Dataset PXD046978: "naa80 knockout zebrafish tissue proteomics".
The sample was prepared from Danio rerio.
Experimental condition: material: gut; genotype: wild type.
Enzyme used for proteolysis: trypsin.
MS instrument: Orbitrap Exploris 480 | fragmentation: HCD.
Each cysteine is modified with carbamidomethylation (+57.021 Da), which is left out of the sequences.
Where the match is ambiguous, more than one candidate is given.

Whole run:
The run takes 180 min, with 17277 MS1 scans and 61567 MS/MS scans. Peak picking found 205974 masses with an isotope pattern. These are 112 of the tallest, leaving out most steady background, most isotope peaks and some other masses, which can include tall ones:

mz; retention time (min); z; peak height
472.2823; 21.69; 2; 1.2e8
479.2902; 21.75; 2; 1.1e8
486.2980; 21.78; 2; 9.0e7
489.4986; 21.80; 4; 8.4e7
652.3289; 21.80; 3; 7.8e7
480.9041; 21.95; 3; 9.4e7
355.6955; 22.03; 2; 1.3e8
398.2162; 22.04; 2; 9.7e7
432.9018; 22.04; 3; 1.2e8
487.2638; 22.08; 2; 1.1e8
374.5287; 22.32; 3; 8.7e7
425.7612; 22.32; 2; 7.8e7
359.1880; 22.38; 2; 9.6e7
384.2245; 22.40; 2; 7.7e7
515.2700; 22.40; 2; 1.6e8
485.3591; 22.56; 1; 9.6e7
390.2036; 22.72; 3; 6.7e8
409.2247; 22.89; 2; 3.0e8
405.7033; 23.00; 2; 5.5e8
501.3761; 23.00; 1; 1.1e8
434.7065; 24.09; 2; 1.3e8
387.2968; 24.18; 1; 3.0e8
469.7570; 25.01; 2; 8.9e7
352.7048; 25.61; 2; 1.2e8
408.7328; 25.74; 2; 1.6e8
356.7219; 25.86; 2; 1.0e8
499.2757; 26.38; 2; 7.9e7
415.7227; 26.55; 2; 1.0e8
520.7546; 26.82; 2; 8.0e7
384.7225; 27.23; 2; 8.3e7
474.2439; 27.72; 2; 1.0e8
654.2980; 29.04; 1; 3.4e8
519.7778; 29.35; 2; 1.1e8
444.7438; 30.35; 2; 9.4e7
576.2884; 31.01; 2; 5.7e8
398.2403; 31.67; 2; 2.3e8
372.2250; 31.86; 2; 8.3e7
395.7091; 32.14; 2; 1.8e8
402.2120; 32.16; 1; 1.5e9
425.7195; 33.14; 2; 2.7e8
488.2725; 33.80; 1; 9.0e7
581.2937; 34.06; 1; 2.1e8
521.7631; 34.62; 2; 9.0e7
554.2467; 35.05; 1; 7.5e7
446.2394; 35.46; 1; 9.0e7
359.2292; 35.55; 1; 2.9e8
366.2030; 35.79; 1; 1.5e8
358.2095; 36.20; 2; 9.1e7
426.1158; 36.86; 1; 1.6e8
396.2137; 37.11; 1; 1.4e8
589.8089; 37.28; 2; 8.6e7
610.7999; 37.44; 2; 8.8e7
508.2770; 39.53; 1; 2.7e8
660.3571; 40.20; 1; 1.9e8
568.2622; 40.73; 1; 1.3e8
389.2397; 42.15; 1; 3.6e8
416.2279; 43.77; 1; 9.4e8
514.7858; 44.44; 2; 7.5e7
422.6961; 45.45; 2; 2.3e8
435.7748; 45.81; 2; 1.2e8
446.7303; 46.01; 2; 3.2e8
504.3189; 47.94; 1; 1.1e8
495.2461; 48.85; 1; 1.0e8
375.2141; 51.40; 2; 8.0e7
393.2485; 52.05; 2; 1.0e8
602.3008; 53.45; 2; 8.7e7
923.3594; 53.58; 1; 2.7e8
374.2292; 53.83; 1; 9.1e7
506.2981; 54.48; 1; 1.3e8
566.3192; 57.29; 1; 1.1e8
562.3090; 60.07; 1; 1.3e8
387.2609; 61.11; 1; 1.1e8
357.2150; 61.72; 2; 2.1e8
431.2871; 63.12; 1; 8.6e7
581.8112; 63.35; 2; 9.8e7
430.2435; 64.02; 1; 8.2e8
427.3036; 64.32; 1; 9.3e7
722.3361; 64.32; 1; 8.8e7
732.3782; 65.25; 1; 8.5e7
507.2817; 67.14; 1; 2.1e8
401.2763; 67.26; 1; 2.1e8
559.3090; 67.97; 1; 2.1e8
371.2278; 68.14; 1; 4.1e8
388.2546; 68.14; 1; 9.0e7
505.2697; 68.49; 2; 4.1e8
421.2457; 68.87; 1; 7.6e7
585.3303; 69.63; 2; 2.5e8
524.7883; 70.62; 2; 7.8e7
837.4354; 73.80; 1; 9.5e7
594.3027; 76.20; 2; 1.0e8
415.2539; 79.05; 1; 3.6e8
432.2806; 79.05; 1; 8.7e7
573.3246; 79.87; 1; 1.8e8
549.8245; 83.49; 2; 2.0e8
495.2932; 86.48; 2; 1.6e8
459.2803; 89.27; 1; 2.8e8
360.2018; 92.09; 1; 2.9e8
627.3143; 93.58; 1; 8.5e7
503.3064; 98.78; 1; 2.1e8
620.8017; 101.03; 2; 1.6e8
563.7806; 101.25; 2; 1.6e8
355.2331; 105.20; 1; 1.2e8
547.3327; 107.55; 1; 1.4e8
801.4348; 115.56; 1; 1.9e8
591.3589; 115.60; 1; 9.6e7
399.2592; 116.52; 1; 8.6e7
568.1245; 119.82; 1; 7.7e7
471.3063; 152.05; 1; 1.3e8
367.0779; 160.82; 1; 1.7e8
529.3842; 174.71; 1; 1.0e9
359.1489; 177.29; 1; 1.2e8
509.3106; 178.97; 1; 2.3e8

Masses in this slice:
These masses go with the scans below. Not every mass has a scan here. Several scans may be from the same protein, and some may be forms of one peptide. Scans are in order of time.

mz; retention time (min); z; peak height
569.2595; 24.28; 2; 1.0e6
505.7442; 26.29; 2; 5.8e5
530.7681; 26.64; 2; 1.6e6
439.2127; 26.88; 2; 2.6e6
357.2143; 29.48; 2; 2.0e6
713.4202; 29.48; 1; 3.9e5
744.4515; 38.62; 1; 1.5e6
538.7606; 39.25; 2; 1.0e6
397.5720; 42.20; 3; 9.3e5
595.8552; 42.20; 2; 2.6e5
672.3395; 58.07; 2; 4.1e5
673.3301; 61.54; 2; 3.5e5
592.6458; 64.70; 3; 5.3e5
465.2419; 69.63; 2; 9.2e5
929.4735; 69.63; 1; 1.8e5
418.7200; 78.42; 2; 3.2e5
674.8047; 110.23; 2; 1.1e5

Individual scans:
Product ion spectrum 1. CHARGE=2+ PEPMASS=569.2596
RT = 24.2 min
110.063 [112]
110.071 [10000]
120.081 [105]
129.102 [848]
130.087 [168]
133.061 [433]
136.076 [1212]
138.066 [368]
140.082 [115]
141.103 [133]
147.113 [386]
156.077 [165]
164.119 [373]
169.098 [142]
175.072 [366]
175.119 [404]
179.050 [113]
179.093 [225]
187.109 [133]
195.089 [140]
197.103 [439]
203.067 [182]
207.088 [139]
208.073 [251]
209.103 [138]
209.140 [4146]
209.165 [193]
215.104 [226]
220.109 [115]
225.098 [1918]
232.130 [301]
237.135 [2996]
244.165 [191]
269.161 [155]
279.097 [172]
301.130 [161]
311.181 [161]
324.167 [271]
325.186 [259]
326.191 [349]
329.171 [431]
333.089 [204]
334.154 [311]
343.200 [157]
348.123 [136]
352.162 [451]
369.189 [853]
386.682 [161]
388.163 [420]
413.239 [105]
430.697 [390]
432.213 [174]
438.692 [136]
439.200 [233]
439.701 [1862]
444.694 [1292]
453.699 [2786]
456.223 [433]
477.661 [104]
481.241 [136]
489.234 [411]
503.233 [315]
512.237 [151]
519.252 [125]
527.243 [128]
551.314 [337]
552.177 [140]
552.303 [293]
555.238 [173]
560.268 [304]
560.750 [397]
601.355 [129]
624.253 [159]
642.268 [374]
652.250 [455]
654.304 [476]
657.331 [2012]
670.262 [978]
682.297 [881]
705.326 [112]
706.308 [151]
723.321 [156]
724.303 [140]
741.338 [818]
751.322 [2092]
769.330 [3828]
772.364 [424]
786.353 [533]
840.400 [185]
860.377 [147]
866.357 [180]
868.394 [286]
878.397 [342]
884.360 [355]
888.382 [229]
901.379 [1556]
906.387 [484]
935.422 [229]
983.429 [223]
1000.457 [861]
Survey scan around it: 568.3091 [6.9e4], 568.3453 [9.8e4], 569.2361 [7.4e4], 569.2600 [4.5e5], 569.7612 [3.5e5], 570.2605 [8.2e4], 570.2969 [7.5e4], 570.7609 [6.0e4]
Best hit: HVDGCLSHVN, probability 99%
Fragment ions: y1 (133.061) | y2 (232.130) | y3 (369.189) | y4 (456.223) | y7 (786.353) | y8 (901.379) | y9 (1000.457) | b2 (237.135) | b3 (352.162) | b6 (682.297) | b7 (769.330) | b8 (906.387) | b8^2+ (453.699) | b9^2+ (503.233) | y2-17 (215.104) | y4-17 (439.200) | y8-17 (884.360) | y9-17 (983.429) | b3-18 (334.154) | b7-18 (751.322) | b8-18 (888.382) | b8-18^2+ (444.694) | a2 (209.140) | a3 (324.167) | a6 (654.304) | a7 (741.338) | a8 (878.397) | prec-17^2+ (560.750) | SH-28 internal (197.103) | SH-18 internal (207.088) | SH internal (225.098) | DGC internal (333.089) | imm H (110.071)

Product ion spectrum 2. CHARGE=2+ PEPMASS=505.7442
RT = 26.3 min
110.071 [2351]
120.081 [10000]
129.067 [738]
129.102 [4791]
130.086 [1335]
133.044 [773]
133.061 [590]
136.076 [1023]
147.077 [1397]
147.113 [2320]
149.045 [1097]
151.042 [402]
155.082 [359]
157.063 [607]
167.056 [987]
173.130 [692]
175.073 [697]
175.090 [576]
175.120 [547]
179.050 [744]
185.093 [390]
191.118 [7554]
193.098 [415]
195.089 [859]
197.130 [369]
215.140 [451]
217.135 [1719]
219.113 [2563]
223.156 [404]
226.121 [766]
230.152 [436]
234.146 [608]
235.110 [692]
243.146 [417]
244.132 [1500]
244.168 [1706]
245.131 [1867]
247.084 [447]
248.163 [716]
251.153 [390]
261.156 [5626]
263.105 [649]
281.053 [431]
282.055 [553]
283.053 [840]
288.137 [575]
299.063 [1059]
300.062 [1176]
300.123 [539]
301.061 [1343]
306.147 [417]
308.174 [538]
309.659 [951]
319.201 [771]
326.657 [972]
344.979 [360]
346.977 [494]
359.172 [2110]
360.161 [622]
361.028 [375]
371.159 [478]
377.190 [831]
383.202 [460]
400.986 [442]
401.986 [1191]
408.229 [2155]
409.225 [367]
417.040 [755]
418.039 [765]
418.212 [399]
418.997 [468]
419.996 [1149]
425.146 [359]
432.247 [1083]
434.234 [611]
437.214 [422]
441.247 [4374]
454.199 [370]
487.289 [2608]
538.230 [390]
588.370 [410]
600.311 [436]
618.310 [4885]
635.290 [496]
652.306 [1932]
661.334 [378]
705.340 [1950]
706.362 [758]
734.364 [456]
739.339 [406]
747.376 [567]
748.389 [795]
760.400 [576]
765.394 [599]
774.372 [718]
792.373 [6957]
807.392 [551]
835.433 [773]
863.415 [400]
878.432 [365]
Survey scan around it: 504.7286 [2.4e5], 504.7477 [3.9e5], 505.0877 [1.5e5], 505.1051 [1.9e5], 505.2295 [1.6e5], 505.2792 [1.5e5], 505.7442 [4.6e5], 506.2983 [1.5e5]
Best hit: AFSSPSDATK, probability 99%
Fragment ions: y1 (147.113) | y2 (248.163) | y3 (319.201) | y6 (618.310) | y6^2+ (309.659) | y7 (705.340) | y8 (792.373) | b2 (219.113) | b3 (306.147) | y1-18 (129.102) | y1-17 (130.086) | y2-18 (230.152) | y8-18 (774.372) | b3-18 (288.137) | a2 (191.118) | PSDA internal (371.159) | imm F (120.081)

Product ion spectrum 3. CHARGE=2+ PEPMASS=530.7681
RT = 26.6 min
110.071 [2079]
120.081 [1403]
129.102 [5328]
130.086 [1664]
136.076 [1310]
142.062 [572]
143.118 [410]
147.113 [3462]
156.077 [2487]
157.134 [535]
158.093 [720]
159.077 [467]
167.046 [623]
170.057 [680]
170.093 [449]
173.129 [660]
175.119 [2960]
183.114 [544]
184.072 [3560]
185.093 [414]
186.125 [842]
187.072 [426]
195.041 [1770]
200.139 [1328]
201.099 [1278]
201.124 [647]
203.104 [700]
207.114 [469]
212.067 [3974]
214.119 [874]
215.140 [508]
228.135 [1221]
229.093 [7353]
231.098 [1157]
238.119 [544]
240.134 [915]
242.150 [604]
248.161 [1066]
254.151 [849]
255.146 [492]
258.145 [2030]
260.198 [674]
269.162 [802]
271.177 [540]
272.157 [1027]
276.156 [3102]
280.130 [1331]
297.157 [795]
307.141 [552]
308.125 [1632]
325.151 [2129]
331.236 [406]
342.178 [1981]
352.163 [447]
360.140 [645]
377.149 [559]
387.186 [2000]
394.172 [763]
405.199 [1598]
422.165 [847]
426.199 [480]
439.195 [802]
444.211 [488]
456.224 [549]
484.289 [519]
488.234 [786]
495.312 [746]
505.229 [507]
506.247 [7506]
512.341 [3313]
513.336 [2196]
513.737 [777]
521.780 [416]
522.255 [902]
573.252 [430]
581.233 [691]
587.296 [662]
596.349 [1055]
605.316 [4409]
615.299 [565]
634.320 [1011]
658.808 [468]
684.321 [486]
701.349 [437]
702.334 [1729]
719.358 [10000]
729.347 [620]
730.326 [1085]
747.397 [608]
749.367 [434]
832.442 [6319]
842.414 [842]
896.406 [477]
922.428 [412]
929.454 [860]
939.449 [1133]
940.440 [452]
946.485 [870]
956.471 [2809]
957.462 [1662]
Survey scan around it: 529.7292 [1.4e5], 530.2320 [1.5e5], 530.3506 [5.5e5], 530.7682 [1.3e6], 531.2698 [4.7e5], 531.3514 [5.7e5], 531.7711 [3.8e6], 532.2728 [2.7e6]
Best hit: NNLNVTEEK, probability 99%
Fragment ions: y1 (147.113) | y2 (276.156) | y3 (405.199) | y4 (506.247) | y5 (605.316) | y6 (719.358) | y7 (832.442) | y8 (946.485) | b2 (229.093) | b3 (342.178) | b4 (456.224) | y1-18 (129.102) | y1-17 (130.086) | y2-18 (258.145) | y3-18 (387.186) | y4-18 (488.234) | y6-18 (701.349) | y6-17 (702.334) | y8-17 (929.454) | b2-17 (212.067) | b3-17 (325.151) | b4-17 (439.195) | b8-18 (896.406) | a2 (201.099) | prec-17^2+ (522.255) | VT-28 internal (173.129) | VT-18 internal (183.114) | NV-28 internal (186.125) | NL-28 internal (200.139) | VT internal (201.124) | TE-28 internal (203.104) | NV internal (214.119) | NL internal (228.135) | TE internal (231.098) | TEE internal (360.140) | NVTE internal (444.211)

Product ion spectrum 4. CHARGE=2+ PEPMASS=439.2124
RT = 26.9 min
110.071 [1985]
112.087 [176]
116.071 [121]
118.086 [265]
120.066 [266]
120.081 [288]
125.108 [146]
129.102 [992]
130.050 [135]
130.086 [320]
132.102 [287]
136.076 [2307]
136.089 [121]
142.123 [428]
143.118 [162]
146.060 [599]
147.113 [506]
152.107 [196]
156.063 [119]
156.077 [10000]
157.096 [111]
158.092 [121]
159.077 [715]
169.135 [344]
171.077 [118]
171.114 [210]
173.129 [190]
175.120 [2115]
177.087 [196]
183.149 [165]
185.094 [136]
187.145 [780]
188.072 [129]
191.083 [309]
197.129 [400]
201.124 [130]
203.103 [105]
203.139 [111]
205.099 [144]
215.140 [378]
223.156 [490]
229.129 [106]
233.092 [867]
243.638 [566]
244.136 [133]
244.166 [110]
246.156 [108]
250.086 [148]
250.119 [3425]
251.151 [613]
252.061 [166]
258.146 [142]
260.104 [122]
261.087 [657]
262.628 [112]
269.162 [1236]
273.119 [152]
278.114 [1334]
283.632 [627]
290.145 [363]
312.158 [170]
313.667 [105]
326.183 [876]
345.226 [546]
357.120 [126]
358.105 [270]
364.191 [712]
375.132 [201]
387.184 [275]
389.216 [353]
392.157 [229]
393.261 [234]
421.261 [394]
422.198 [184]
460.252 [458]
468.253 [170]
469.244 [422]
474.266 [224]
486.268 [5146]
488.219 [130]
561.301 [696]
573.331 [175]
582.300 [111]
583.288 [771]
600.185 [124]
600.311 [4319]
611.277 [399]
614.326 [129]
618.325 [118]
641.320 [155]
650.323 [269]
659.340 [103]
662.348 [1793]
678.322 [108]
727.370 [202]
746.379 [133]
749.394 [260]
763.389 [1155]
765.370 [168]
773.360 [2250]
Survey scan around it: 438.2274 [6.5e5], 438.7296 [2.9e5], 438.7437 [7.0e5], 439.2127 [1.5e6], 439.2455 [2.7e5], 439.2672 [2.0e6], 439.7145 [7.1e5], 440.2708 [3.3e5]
Best hit: NYNPVDR, probability 98%
Fragment ions: y1 (175.120) | y2 (290.145) | y3 (389.216) | y4 (486.268) | y4^2+ (243.638) | y5 (600.311) | b2 (278.114) | b3 (392.157) | y1-17 (158.092) | y2-17 (273.119) | y4-18 (468.253) | y4-17 (469.244) | y5-18 (582.300) | y5-17 (583.288) | b2-18 (260.104) | b2-17 (261.087) | b3-17 (375.132) | a2 (250.119) | PVD internal (312.158) | imm R-17 (112.087) | imm Y (136.076)

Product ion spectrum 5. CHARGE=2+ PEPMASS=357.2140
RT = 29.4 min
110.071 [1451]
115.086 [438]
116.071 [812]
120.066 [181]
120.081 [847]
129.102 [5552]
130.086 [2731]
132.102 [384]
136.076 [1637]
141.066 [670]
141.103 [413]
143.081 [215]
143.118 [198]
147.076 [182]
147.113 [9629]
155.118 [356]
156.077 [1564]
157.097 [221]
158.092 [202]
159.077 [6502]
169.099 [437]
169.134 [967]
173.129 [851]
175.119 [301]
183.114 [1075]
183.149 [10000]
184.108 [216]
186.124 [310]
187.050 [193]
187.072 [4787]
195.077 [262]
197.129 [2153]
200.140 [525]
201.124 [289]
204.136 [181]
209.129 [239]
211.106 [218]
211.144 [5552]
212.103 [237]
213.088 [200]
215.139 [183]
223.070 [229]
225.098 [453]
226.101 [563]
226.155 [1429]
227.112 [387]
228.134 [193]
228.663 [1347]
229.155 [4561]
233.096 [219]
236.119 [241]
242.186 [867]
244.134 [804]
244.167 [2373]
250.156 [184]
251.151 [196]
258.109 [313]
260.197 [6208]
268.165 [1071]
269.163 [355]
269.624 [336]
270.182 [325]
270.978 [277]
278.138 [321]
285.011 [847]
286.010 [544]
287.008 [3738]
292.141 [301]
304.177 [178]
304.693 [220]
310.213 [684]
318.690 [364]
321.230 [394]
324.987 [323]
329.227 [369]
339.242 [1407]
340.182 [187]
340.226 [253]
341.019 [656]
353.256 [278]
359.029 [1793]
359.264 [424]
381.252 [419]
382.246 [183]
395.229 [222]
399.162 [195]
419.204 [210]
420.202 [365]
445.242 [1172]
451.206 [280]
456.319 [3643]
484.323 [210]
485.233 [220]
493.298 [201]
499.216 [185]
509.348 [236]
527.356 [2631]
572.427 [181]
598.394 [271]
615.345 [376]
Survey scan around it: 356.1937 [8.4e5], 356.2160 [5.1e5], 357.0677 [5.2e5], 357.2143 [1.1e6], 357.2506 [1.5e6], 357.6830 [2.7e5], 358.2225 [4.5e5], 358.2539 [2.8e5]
Best hit: DAAPVIK, probability 99%
Fragment ions: y1 (147.113) | y2 (260.197) | y3 (359.264) | y4 (456.319) | y4^2+ (228.663) | y5 (527.356) | y6 (598.394) | b2 (187.072) | b3 (258.109) | y1-18 (129.102) | y1-17 (130.086) | y2-18 (242.186) | a2 (159.077) | APV internal (268.165) | PVI internal (310.213) | APVI internal (381.252)

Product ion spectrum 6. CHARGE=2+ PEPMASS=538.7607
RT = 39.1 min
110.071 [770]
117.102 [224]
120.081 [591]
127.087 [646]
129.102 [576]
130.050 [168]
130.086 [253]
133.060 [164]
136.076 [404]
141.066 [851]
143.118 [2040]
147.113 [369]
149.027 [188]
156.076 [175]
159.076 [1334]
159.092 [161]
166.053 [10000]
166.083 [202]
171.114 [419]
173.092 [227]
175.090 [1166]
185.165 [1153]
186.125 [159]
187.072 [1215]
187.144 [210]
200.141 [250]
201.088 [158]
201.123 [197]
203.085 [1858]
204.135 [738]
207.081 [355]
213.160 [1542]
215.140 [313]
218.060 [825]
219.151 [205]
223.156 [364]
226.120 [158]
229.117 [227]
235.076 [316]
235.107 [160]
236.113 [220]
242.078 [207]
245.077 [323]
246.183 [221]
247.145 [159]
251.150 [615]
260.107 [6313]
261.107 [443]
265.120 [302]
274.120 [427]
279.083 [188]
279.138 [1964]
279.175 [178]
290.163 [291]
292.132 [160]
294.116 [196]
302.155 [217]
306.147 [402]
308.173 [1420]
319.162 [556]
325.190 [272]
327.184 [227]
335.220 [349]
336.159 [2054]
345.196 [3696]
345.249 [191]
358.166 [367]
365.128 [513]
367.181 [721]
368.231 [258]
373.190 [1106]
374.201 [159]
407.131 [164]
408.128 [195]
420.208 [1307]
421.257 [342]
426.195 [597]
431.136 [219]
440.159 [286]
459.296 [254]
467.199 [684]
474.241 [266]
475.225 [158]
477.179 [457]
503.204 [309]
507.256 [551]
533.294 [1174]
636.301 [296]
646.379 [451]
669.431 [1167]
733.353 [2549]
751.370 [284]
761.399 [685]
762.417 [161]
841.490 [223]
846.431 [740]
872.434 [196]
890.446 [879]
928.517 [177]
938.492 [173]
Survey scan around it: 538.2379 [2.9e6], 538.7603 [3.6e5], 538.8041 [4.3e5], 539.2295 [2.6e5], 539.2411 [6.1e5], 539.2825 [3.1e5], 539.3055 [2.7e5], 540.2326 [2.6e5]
Best hit: GEEDIITDGK, probability 90%
Fragment ions: y1 (147.113) | y2 (204.135) | y3 (319.162) | y4 (420.208) | y5 (533.294) | y6 (646.379) | y7 (761.399) | y8 (890.446) | b2 (187.072) | b4 (431.136) | y1-18 (129.102) | y1-17 (130.086) | y2-18 (186.125) | y8-18 (872.434) | a2 (159.076)

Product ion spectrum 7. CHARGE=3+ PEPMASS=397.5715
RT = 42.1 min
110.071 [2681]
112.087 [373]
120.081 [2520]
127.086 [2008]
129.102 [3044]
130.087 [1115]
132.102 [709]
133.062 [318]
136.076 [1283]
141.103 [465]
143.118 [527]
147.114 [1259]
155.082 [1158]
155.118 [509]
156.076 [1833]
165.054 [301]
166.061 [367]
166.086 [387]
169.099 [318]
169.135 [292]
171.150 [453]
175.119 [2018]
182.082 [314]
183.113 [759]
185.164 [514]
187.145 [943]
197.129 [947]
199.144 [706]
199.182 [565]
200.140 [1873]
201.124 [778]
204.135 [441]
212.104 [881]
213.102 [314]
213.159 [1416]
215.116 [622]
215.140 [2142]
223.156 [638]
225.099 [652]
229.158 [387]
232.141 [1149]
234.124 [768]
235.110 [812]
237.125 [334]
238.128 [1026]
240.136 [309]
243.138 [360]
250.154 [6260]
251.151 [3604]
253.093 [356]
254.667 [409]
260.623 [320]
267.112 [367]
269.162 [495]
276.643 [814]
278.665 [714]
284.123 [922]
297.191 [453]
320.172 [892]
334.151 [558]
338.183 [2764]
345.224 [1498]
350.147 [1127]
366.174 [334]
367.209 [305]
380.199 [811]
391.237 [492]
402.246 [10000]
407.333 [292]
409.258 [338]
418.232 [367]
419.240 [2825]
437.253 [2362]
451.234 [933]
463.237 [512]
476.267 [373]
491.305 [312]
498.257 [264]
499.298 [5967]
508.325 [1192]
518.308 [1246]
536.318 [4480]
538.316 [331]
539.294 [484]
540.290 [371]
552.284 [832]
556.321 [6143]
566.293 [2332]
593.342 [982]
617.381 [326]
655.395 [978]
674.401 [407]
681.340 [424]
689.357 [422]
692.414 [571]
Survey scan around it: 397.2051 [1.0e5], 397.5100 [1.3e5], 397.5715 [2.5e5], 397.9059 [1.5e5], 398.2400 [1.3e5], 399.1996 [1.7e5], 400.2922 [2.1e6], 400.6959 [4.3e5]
Best hit: LHSVVVGPGLGR, probability 99%
Fragment ions: y1 (175.119) | y2 (232.141) | y3 (345.224) | y4 (402.246) | y5 (499.298) | y5^2+ (250.154) | y6 (556.321) | y6^2+ (278.665) | y7 (655.395) | b2 (251.151) | b3 (338.183) | b4 (437.253) | b5 (536.318) | b7 (692.414) | y2-17 (215.116) | y6-17 (539.294) | b3-18 (320.172) | b4-18 (419.240) | b5-18 (518.308) | b6-18 (617.381) | b7-18 (674.401) | a2 (223.156) | a4 (409.258) | a5 (508.325) | GP-28 internal (127.086) | GP internal (155.082) | VV-28 internal (171.150) | VV internal (199.144) | GPG internal (212.104) | HS internal (225.099) | imm H (110.071) | imm R-17 (112.087)

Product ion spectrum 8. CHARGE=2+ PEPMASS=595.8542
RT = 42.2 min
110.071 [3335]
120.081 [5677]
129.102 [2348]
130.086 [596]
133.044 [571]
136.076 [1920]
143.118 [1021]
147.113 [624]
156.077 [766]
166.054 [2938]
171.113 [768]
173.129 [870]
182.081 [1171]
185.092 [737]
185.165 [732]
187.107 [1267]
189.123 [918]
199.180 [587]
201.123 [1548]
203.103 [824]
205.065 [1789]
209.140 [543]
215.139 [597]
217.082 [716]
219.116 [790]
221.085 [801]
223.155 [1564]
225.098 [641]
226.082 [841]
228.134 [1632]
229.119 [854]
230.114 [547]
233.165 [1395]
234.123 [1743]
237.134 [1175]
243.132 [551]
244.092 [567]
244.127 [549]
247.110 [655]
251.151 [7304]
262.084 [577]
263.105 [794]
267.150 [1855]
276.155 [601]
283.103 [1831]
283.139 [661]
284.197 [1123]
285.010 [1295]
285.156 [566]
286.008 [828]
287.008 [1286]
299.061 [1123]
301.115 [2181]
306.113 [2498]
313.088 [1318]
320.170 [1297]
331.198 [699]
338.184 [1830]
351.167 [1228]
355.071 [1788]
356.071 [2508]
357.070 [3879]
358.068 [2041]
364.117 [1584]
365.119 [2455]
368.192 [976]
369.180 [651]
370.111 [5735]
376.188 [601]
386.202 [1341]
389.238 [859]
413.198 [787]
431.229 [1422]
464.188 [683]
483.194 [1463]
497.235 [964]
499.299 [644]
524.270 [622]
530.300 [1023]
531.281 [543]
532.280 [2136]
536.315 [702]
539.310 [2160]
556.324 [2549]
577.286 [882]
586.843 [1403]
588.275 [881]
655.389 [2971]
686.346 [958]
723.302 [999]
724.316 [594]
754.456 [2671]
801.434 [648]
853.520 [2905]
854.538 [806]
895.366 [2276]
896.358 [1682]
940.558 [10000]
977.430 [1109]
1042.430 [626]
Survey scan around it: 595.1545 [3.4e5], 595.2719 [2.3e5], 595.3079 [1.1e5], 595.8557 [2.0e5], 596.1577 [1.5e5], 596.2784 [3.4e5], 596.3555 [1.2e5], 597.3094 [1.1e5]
Same neutral mass as scan 7, in a different charge state and at about the same time. Recurring here: that scan's b2, b3, b5, y5, y6 and y7.
Best hit: LHSVVVGPGLGR, probability 99%
Fragment ions: y5 (499.299) | y6 (556.324) | y7 (655.389) | y8 (754.456) | y9 (853.520) | y10 (940.558) | y11^2+ (539.310) | b2 (251.151) | b3 (338.184) | b5 (536.315) | y11-18^2+ (530.300) | b3-18 (320.170) | a2 (223.155) | prec-18^2+ (586.843) | GLG internal (228.134) | imm H (110.071)

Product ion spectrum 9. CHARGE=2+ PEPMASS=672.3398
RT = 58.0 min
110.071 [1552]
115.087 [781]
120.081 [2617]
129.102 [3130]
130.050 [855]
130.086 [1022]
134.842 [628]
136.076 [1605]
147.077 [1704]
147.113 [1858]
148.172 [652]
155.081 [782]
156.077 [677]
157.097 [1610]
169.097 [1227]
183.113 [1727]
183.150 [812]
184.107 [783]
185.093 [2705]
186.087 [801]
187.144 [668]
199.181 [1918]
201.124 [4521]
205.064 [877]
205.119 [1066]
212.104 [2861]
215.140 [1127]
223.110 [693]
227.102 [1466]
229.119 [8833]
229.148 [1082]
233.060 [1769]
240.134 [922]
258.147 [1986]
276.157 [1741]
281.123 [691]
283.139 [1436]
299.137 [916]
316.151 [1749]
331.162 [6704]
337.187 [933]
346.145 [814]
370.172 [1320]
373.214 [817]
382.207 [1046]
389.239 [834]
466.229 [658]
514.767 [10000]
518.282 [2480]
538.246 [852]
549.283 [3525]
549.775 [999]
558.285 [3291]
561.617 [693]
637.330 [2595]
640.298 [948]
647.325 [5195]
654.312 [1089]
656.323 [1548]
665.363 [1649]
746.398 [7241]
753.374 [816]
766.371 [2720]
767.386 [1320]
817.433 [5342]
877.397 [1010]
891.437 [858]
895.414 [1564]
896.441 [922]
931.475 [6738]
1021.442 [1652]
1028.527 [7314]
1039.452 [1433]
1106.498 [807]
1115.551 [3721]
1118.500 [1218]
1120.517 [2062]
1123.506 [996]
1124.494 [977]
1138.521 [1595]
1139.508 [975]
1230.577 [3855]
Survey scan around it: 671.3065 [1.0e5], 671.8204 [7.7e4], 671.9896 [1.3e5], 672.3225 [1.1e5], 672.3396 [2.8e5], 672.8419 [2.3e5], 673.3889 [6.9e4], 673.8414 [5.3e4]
Best hit: LDSPNAVEEIEK, probability 99%
Fragment ions: y1 (147.113) | y2 (276.157) | y3 (389.239) | y4 (518.282) | y5 (647.325) | y6 (746.398) | y7 (817.433) | y8 (931.475) | y9 (1028.527) | y9^2+ (514.767) | y10 (1115.551) | y10^2+ (558.285) | y11 (1230.577) | b2 (229.119) | b3 (316.151) | y1-18 (129.102) | y1-17 (130.086) | y2-18 (258.147) | y10-18^2+ (549.283) | y10-17^2+ (549.775) | a2 (201.124) | SP-28 internal (157.097) | PN-28 internal (184.107) | SP internal (185.093) | NA internal (186.087) | PN internal (212.104) | SPN-18 internal (281.123) | PNA internal (283.139) | SPN internal (299.137) | SPNA internal (370.172) | PNAV internal (382.207) | PNAVEE internal (640.298)

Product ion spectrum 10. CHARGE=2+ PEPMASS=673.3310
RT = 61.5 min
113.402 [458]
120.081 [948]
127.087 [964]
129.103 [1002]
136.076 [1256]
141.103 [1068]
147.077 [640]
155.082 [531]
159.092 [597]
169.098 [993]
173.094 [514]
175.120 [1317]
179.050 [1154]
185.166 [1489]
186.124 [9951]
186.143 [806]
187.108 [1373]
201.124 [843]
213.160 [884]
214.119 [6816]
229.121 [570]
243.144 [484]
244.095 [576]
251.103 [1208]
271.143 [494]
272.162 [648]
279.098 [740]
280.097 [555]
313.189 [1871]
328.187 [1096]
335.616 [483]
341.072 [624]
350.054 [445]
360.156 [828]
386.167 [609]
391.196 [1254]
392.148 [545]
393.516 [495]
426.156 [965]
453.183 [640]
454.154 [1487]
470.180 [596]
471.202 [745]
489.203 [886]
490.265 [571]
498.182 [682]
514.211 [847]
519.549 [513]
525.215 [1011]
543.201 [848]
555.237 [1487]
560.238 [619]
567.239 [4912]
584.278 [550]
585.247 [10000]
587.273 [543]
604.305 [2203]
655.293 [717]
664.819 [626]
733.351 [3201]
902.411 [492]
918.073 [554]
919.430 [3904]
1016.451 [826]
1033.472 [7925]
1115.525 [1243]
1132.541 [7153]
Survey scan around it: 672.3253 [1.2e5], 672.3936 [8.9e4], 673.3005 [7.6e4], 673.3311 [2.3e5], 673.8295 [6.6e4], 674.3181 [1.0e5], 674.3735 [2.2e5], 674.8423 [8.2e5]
Best hit: NVVNWENVSER, probability 99%
Fragment ions: y1 (175.120) | y3 (391.196) | y4 (490.265) | y5 (604.305) | y6 (733.351) | y7 (919.430) | y8 (1033.472) | y9 (1132.541) | b2 (214.119) | b3 (313.189) | y5-17 (587.273) | y7-17 (902.411) | y8-17 (1016.451) | y9-17 (1115.525) | a2 (186.124) | prec-17^2+ (664.819) | VS-18 internal (169.098) | VS internal (187.108) | EN internal (244.095) | imm W (159.092)

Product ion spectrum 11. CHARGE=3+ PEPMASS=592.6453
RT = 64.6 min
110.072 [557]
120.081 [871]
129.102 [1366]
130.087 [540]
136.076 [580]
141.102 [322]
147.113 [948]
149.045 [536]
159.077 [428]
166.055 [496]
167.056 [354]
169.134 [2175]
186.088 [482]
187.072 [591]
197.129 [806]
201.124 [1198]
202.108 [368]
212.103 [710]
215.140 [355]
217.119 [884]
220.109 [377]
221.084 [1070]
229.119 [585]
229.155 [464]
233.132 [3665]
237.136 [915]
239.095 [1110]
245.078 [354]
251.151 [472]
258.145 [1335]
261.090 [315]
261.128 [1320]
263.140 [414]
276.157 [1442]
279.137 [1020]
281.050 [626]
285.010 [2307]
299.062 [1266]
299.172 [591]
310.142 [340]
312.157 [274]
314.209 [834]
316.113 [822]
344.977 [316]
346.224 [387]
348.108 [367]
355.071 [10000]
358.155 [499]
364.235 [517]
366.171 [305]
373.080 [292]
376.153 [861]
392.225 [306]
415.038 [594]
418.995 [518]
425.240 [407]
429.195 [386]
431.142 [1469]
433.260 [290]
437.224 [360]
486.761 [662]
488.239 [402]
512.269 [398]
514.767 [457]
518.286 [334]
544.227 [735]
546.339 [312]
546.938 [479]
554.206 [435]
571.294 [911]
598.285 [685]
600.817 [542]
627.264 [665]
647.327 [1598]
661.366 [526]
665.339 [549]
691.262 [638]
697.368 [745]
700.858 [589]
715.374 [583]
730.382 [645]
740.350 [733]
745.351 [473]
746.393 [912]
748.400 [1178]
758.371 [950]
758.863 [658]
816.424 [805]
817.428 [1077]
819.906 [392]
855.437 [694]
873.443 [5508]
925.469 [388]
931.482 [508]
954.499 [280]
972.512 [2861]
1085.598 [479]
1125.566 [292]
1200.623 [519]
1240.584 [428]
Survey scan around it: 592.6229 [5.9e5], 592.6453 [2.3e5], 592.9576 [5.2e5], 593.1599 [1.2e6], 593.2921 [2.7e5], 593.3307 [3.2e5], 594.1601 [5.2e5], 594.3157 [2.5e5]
Against scan 9, this peptide measures about 432.25 Da heavier. The peaks in common include that scan's y1, y2, y4, y5, y6, y7, y8 and y9^2+. Moved by the same mass: scan 9's b2 to 661.366 (b6 here), b3 to 748.400 (b7 here).
Best hit: VHPVLDSPNAVEEIEK, probability 99%
Fragment ions: y1 (147.113) | y2 (276.157) | y4 (518.286) | y5 (647.327) | y6 (746.393) | y7 (817.428) | y8 (931.482) | y9^2+ (514.767) | b2 (237.136) | b4 (433.260) | b5 (546.339) | b6 (661.366) | b7 (748.400) | y1-18 (129.102) | y1-17 (130.087) | y2-18 (258.145) | b7-18 (730.382) | imm H (110.072)

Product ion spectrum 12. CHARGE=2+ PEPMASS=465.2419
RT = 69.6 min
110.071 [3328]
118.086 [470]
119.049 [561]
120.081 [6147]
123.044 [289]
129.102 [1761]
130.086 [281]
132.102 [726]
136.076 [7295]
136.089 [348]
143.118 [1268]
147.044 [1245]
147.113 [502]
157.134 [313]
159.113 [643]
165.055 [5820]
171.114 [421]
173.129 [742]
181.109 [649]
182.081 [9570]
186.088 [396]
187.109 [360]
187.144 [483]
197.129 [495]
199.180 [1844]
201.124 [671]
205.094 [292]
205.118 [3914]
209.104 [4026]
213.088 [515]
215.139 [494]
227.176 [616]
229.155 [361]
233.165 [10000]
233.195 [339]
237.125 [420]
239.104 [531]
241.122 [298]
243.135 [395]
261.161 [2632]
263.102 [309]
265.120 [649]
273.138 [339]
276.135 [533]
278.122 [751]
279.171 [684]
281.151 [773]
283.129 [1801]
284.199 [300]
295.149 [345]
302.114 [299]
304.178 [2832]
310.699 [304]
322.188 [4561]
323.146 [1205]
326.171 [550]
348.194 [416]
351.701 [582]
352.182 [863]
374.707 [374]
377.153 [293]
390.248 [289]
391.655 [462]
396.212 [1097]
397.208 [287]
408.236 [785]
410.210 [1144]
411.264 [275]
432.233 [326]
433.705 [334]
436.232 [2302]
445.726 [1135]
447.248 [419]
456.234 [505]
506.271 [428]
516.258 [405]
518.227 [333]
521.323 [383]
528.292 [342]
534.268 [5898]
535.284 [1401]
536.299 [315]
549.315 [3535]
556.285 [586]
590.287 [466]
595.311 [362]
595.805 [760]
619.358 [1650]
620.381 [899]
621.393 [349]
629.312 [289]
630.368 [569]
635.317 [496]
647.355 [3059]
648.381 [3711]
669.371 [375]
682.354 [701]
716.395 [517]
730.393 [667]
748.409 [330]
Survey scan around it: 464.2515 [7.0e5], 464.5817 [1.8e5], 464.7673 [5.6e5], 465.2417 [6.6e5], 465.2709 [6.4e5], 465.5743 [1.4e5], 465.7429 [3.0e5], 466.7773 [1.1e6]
Best hit: HALPDLTY, probability 98%
Fragment ions: y1 (182.081) | y2 (283.129) | y3 (396.212) | b2 (209.104) | b3 (322.188) | b5 (534.268) | b6 (647.355) | b7^2+ (374.707) | y2-18 (265.120) | y5-18 (590.287) | b3-18 (304.178) | b5-18 (516.258) | b7-18 (730.393) | a2 (181.109) | a5 (506.271) | a6 (619.358) | prec-18^2+ (456.234) | LPD internal (326.171) | ALPD internal (397.208) | imm H (110.071) | imm Y (136.076)

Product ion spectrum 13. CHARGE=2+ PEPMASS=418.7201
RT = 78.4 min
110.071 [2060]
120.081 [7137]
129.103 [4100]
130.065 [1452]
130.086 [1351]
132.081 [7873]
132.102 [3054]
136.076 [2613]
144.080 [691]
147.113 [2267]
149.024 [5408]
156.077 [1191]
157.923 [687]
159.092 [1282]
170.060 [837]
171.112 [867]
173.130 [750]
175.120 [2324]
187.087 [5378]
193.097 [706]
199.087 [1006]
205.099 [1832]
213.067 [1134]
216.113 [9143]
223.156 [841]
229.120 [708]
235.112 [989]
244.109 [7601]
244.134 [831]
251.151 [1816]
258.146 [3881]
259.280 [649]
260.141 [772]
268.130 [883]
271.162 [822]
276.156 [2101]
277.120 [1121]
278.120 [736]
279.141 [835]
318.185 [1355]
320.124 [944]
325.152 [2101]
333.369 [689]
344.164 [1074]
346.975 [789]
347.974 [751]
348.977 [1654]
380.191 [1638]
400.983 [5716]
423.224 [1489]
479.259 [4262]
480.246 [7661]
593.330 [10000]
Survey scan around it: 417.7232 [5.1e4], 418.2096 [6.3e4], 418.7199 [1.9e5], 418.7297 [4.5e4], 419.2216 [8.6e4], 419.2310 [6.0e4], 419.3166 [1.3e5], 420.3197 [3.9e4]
Best hit: GWLGFEK, probability 99%
Fragment ions: y1 (147.113) | y2 (276.156) | y3 (423.224) | y4 (480.246) | y5 (593.330) | b2 (244.109) | y1-18 (129.103) | y1-17 (130.086) | y2-18 (258.146) | a2 (216.113) | LG internal (171.112) | GF internal (205.099) | FE internal (277.120) | imm F (120.081) | imm W (159.092)

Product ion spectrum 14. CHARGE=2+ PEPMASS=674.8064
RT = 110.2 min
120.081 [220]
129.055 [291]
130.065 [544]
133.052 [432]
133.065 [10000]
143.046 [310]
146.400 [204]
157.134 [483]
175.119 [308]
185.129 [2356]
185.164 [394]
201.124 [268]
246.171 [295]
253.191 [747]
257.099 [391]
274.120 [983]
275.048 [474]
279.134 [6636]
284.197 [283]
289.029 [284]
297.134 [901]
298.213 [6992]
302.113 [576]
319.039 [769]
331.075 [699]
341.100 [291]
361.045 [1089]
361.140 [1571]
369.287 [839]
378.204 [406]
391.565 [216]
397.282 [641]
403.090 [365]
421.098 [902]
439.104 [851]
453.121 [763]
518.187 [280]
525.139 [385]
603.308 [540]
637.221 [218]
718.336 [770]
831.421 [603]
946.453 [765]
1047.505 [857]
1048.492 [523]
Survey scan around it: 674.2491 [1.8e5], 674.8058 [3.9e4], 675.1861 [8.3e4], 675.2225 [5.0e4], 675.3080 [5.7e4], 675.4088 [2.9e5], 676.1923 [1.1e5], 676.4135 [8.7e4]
Best hit: DWTDIDLEADR, probability 90%
Fragment ions: y1 (175.119) | y5 (603.308) | y6 (718.336) | y7 (831.421) | y8 (946.453) | y9 (1047.505) | b2 (302.113) | b4 (518.187) | a2 (274.120)

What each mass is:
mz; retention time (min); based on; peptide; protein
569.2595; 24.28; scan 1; HVDGCLSHVN; rtn3
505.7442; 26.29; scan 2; AFSSPSDATK; naxd
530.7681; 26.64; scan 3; NNLNVTEEK; sod2
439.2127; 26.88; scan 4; NYNPVDR; si:ch211-194m7.4
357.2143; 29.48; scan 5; DAAPVIK; naxd
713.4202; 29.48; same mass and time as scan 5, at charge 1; DAAPVIK; naxd
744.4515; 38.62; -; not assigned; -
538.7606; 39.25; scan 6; GEEDIITDGK; naxd
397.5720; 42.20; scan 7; LHSVVVGPGLGR; naxd
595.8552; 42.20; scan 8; LHSVVVGPGLGR; naxd
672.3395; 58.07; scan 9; LDSPNAVEEIEK; naxd
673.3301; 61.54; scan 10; NVVNWENVSER; sod2
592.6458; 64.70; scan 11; VHPVLDSPNAVEEIEK; naxd
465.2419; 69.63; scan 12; HALPDLTY; sod2
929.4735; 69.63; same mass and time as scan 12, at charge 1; HALPDLTY; sod2
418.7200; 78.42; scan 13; GWLGFEK; sod2
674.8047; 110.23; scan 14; DWTDIDLEADR; si:ch211-194m7.4

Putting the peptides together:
- Scans 2, 5, 6, 7, 8, 9 and 11: 6 peptides of ATP-dependent (S)-NAD(P)H-hydrate dehydratase (naxd, F1Q575). These scans cover residues 94-100, 108-123, 128-139, 230-239 and 271-280 of its 330 residues.
- Scans 3, 10, 12 and 13: 4 peptides of Superoxide dismutase (sod2, Q6P980). These scans cover residues 28-35, 62-70, 150-156 and 208-218 of its 224 residues.
- Scans 4 and 14: 2 peptides of Olfactomedin (si:ch211-194m7.4, A0A8M1RRZ8). These scans cover residues 322-332 and 426-432 of its 449 residues.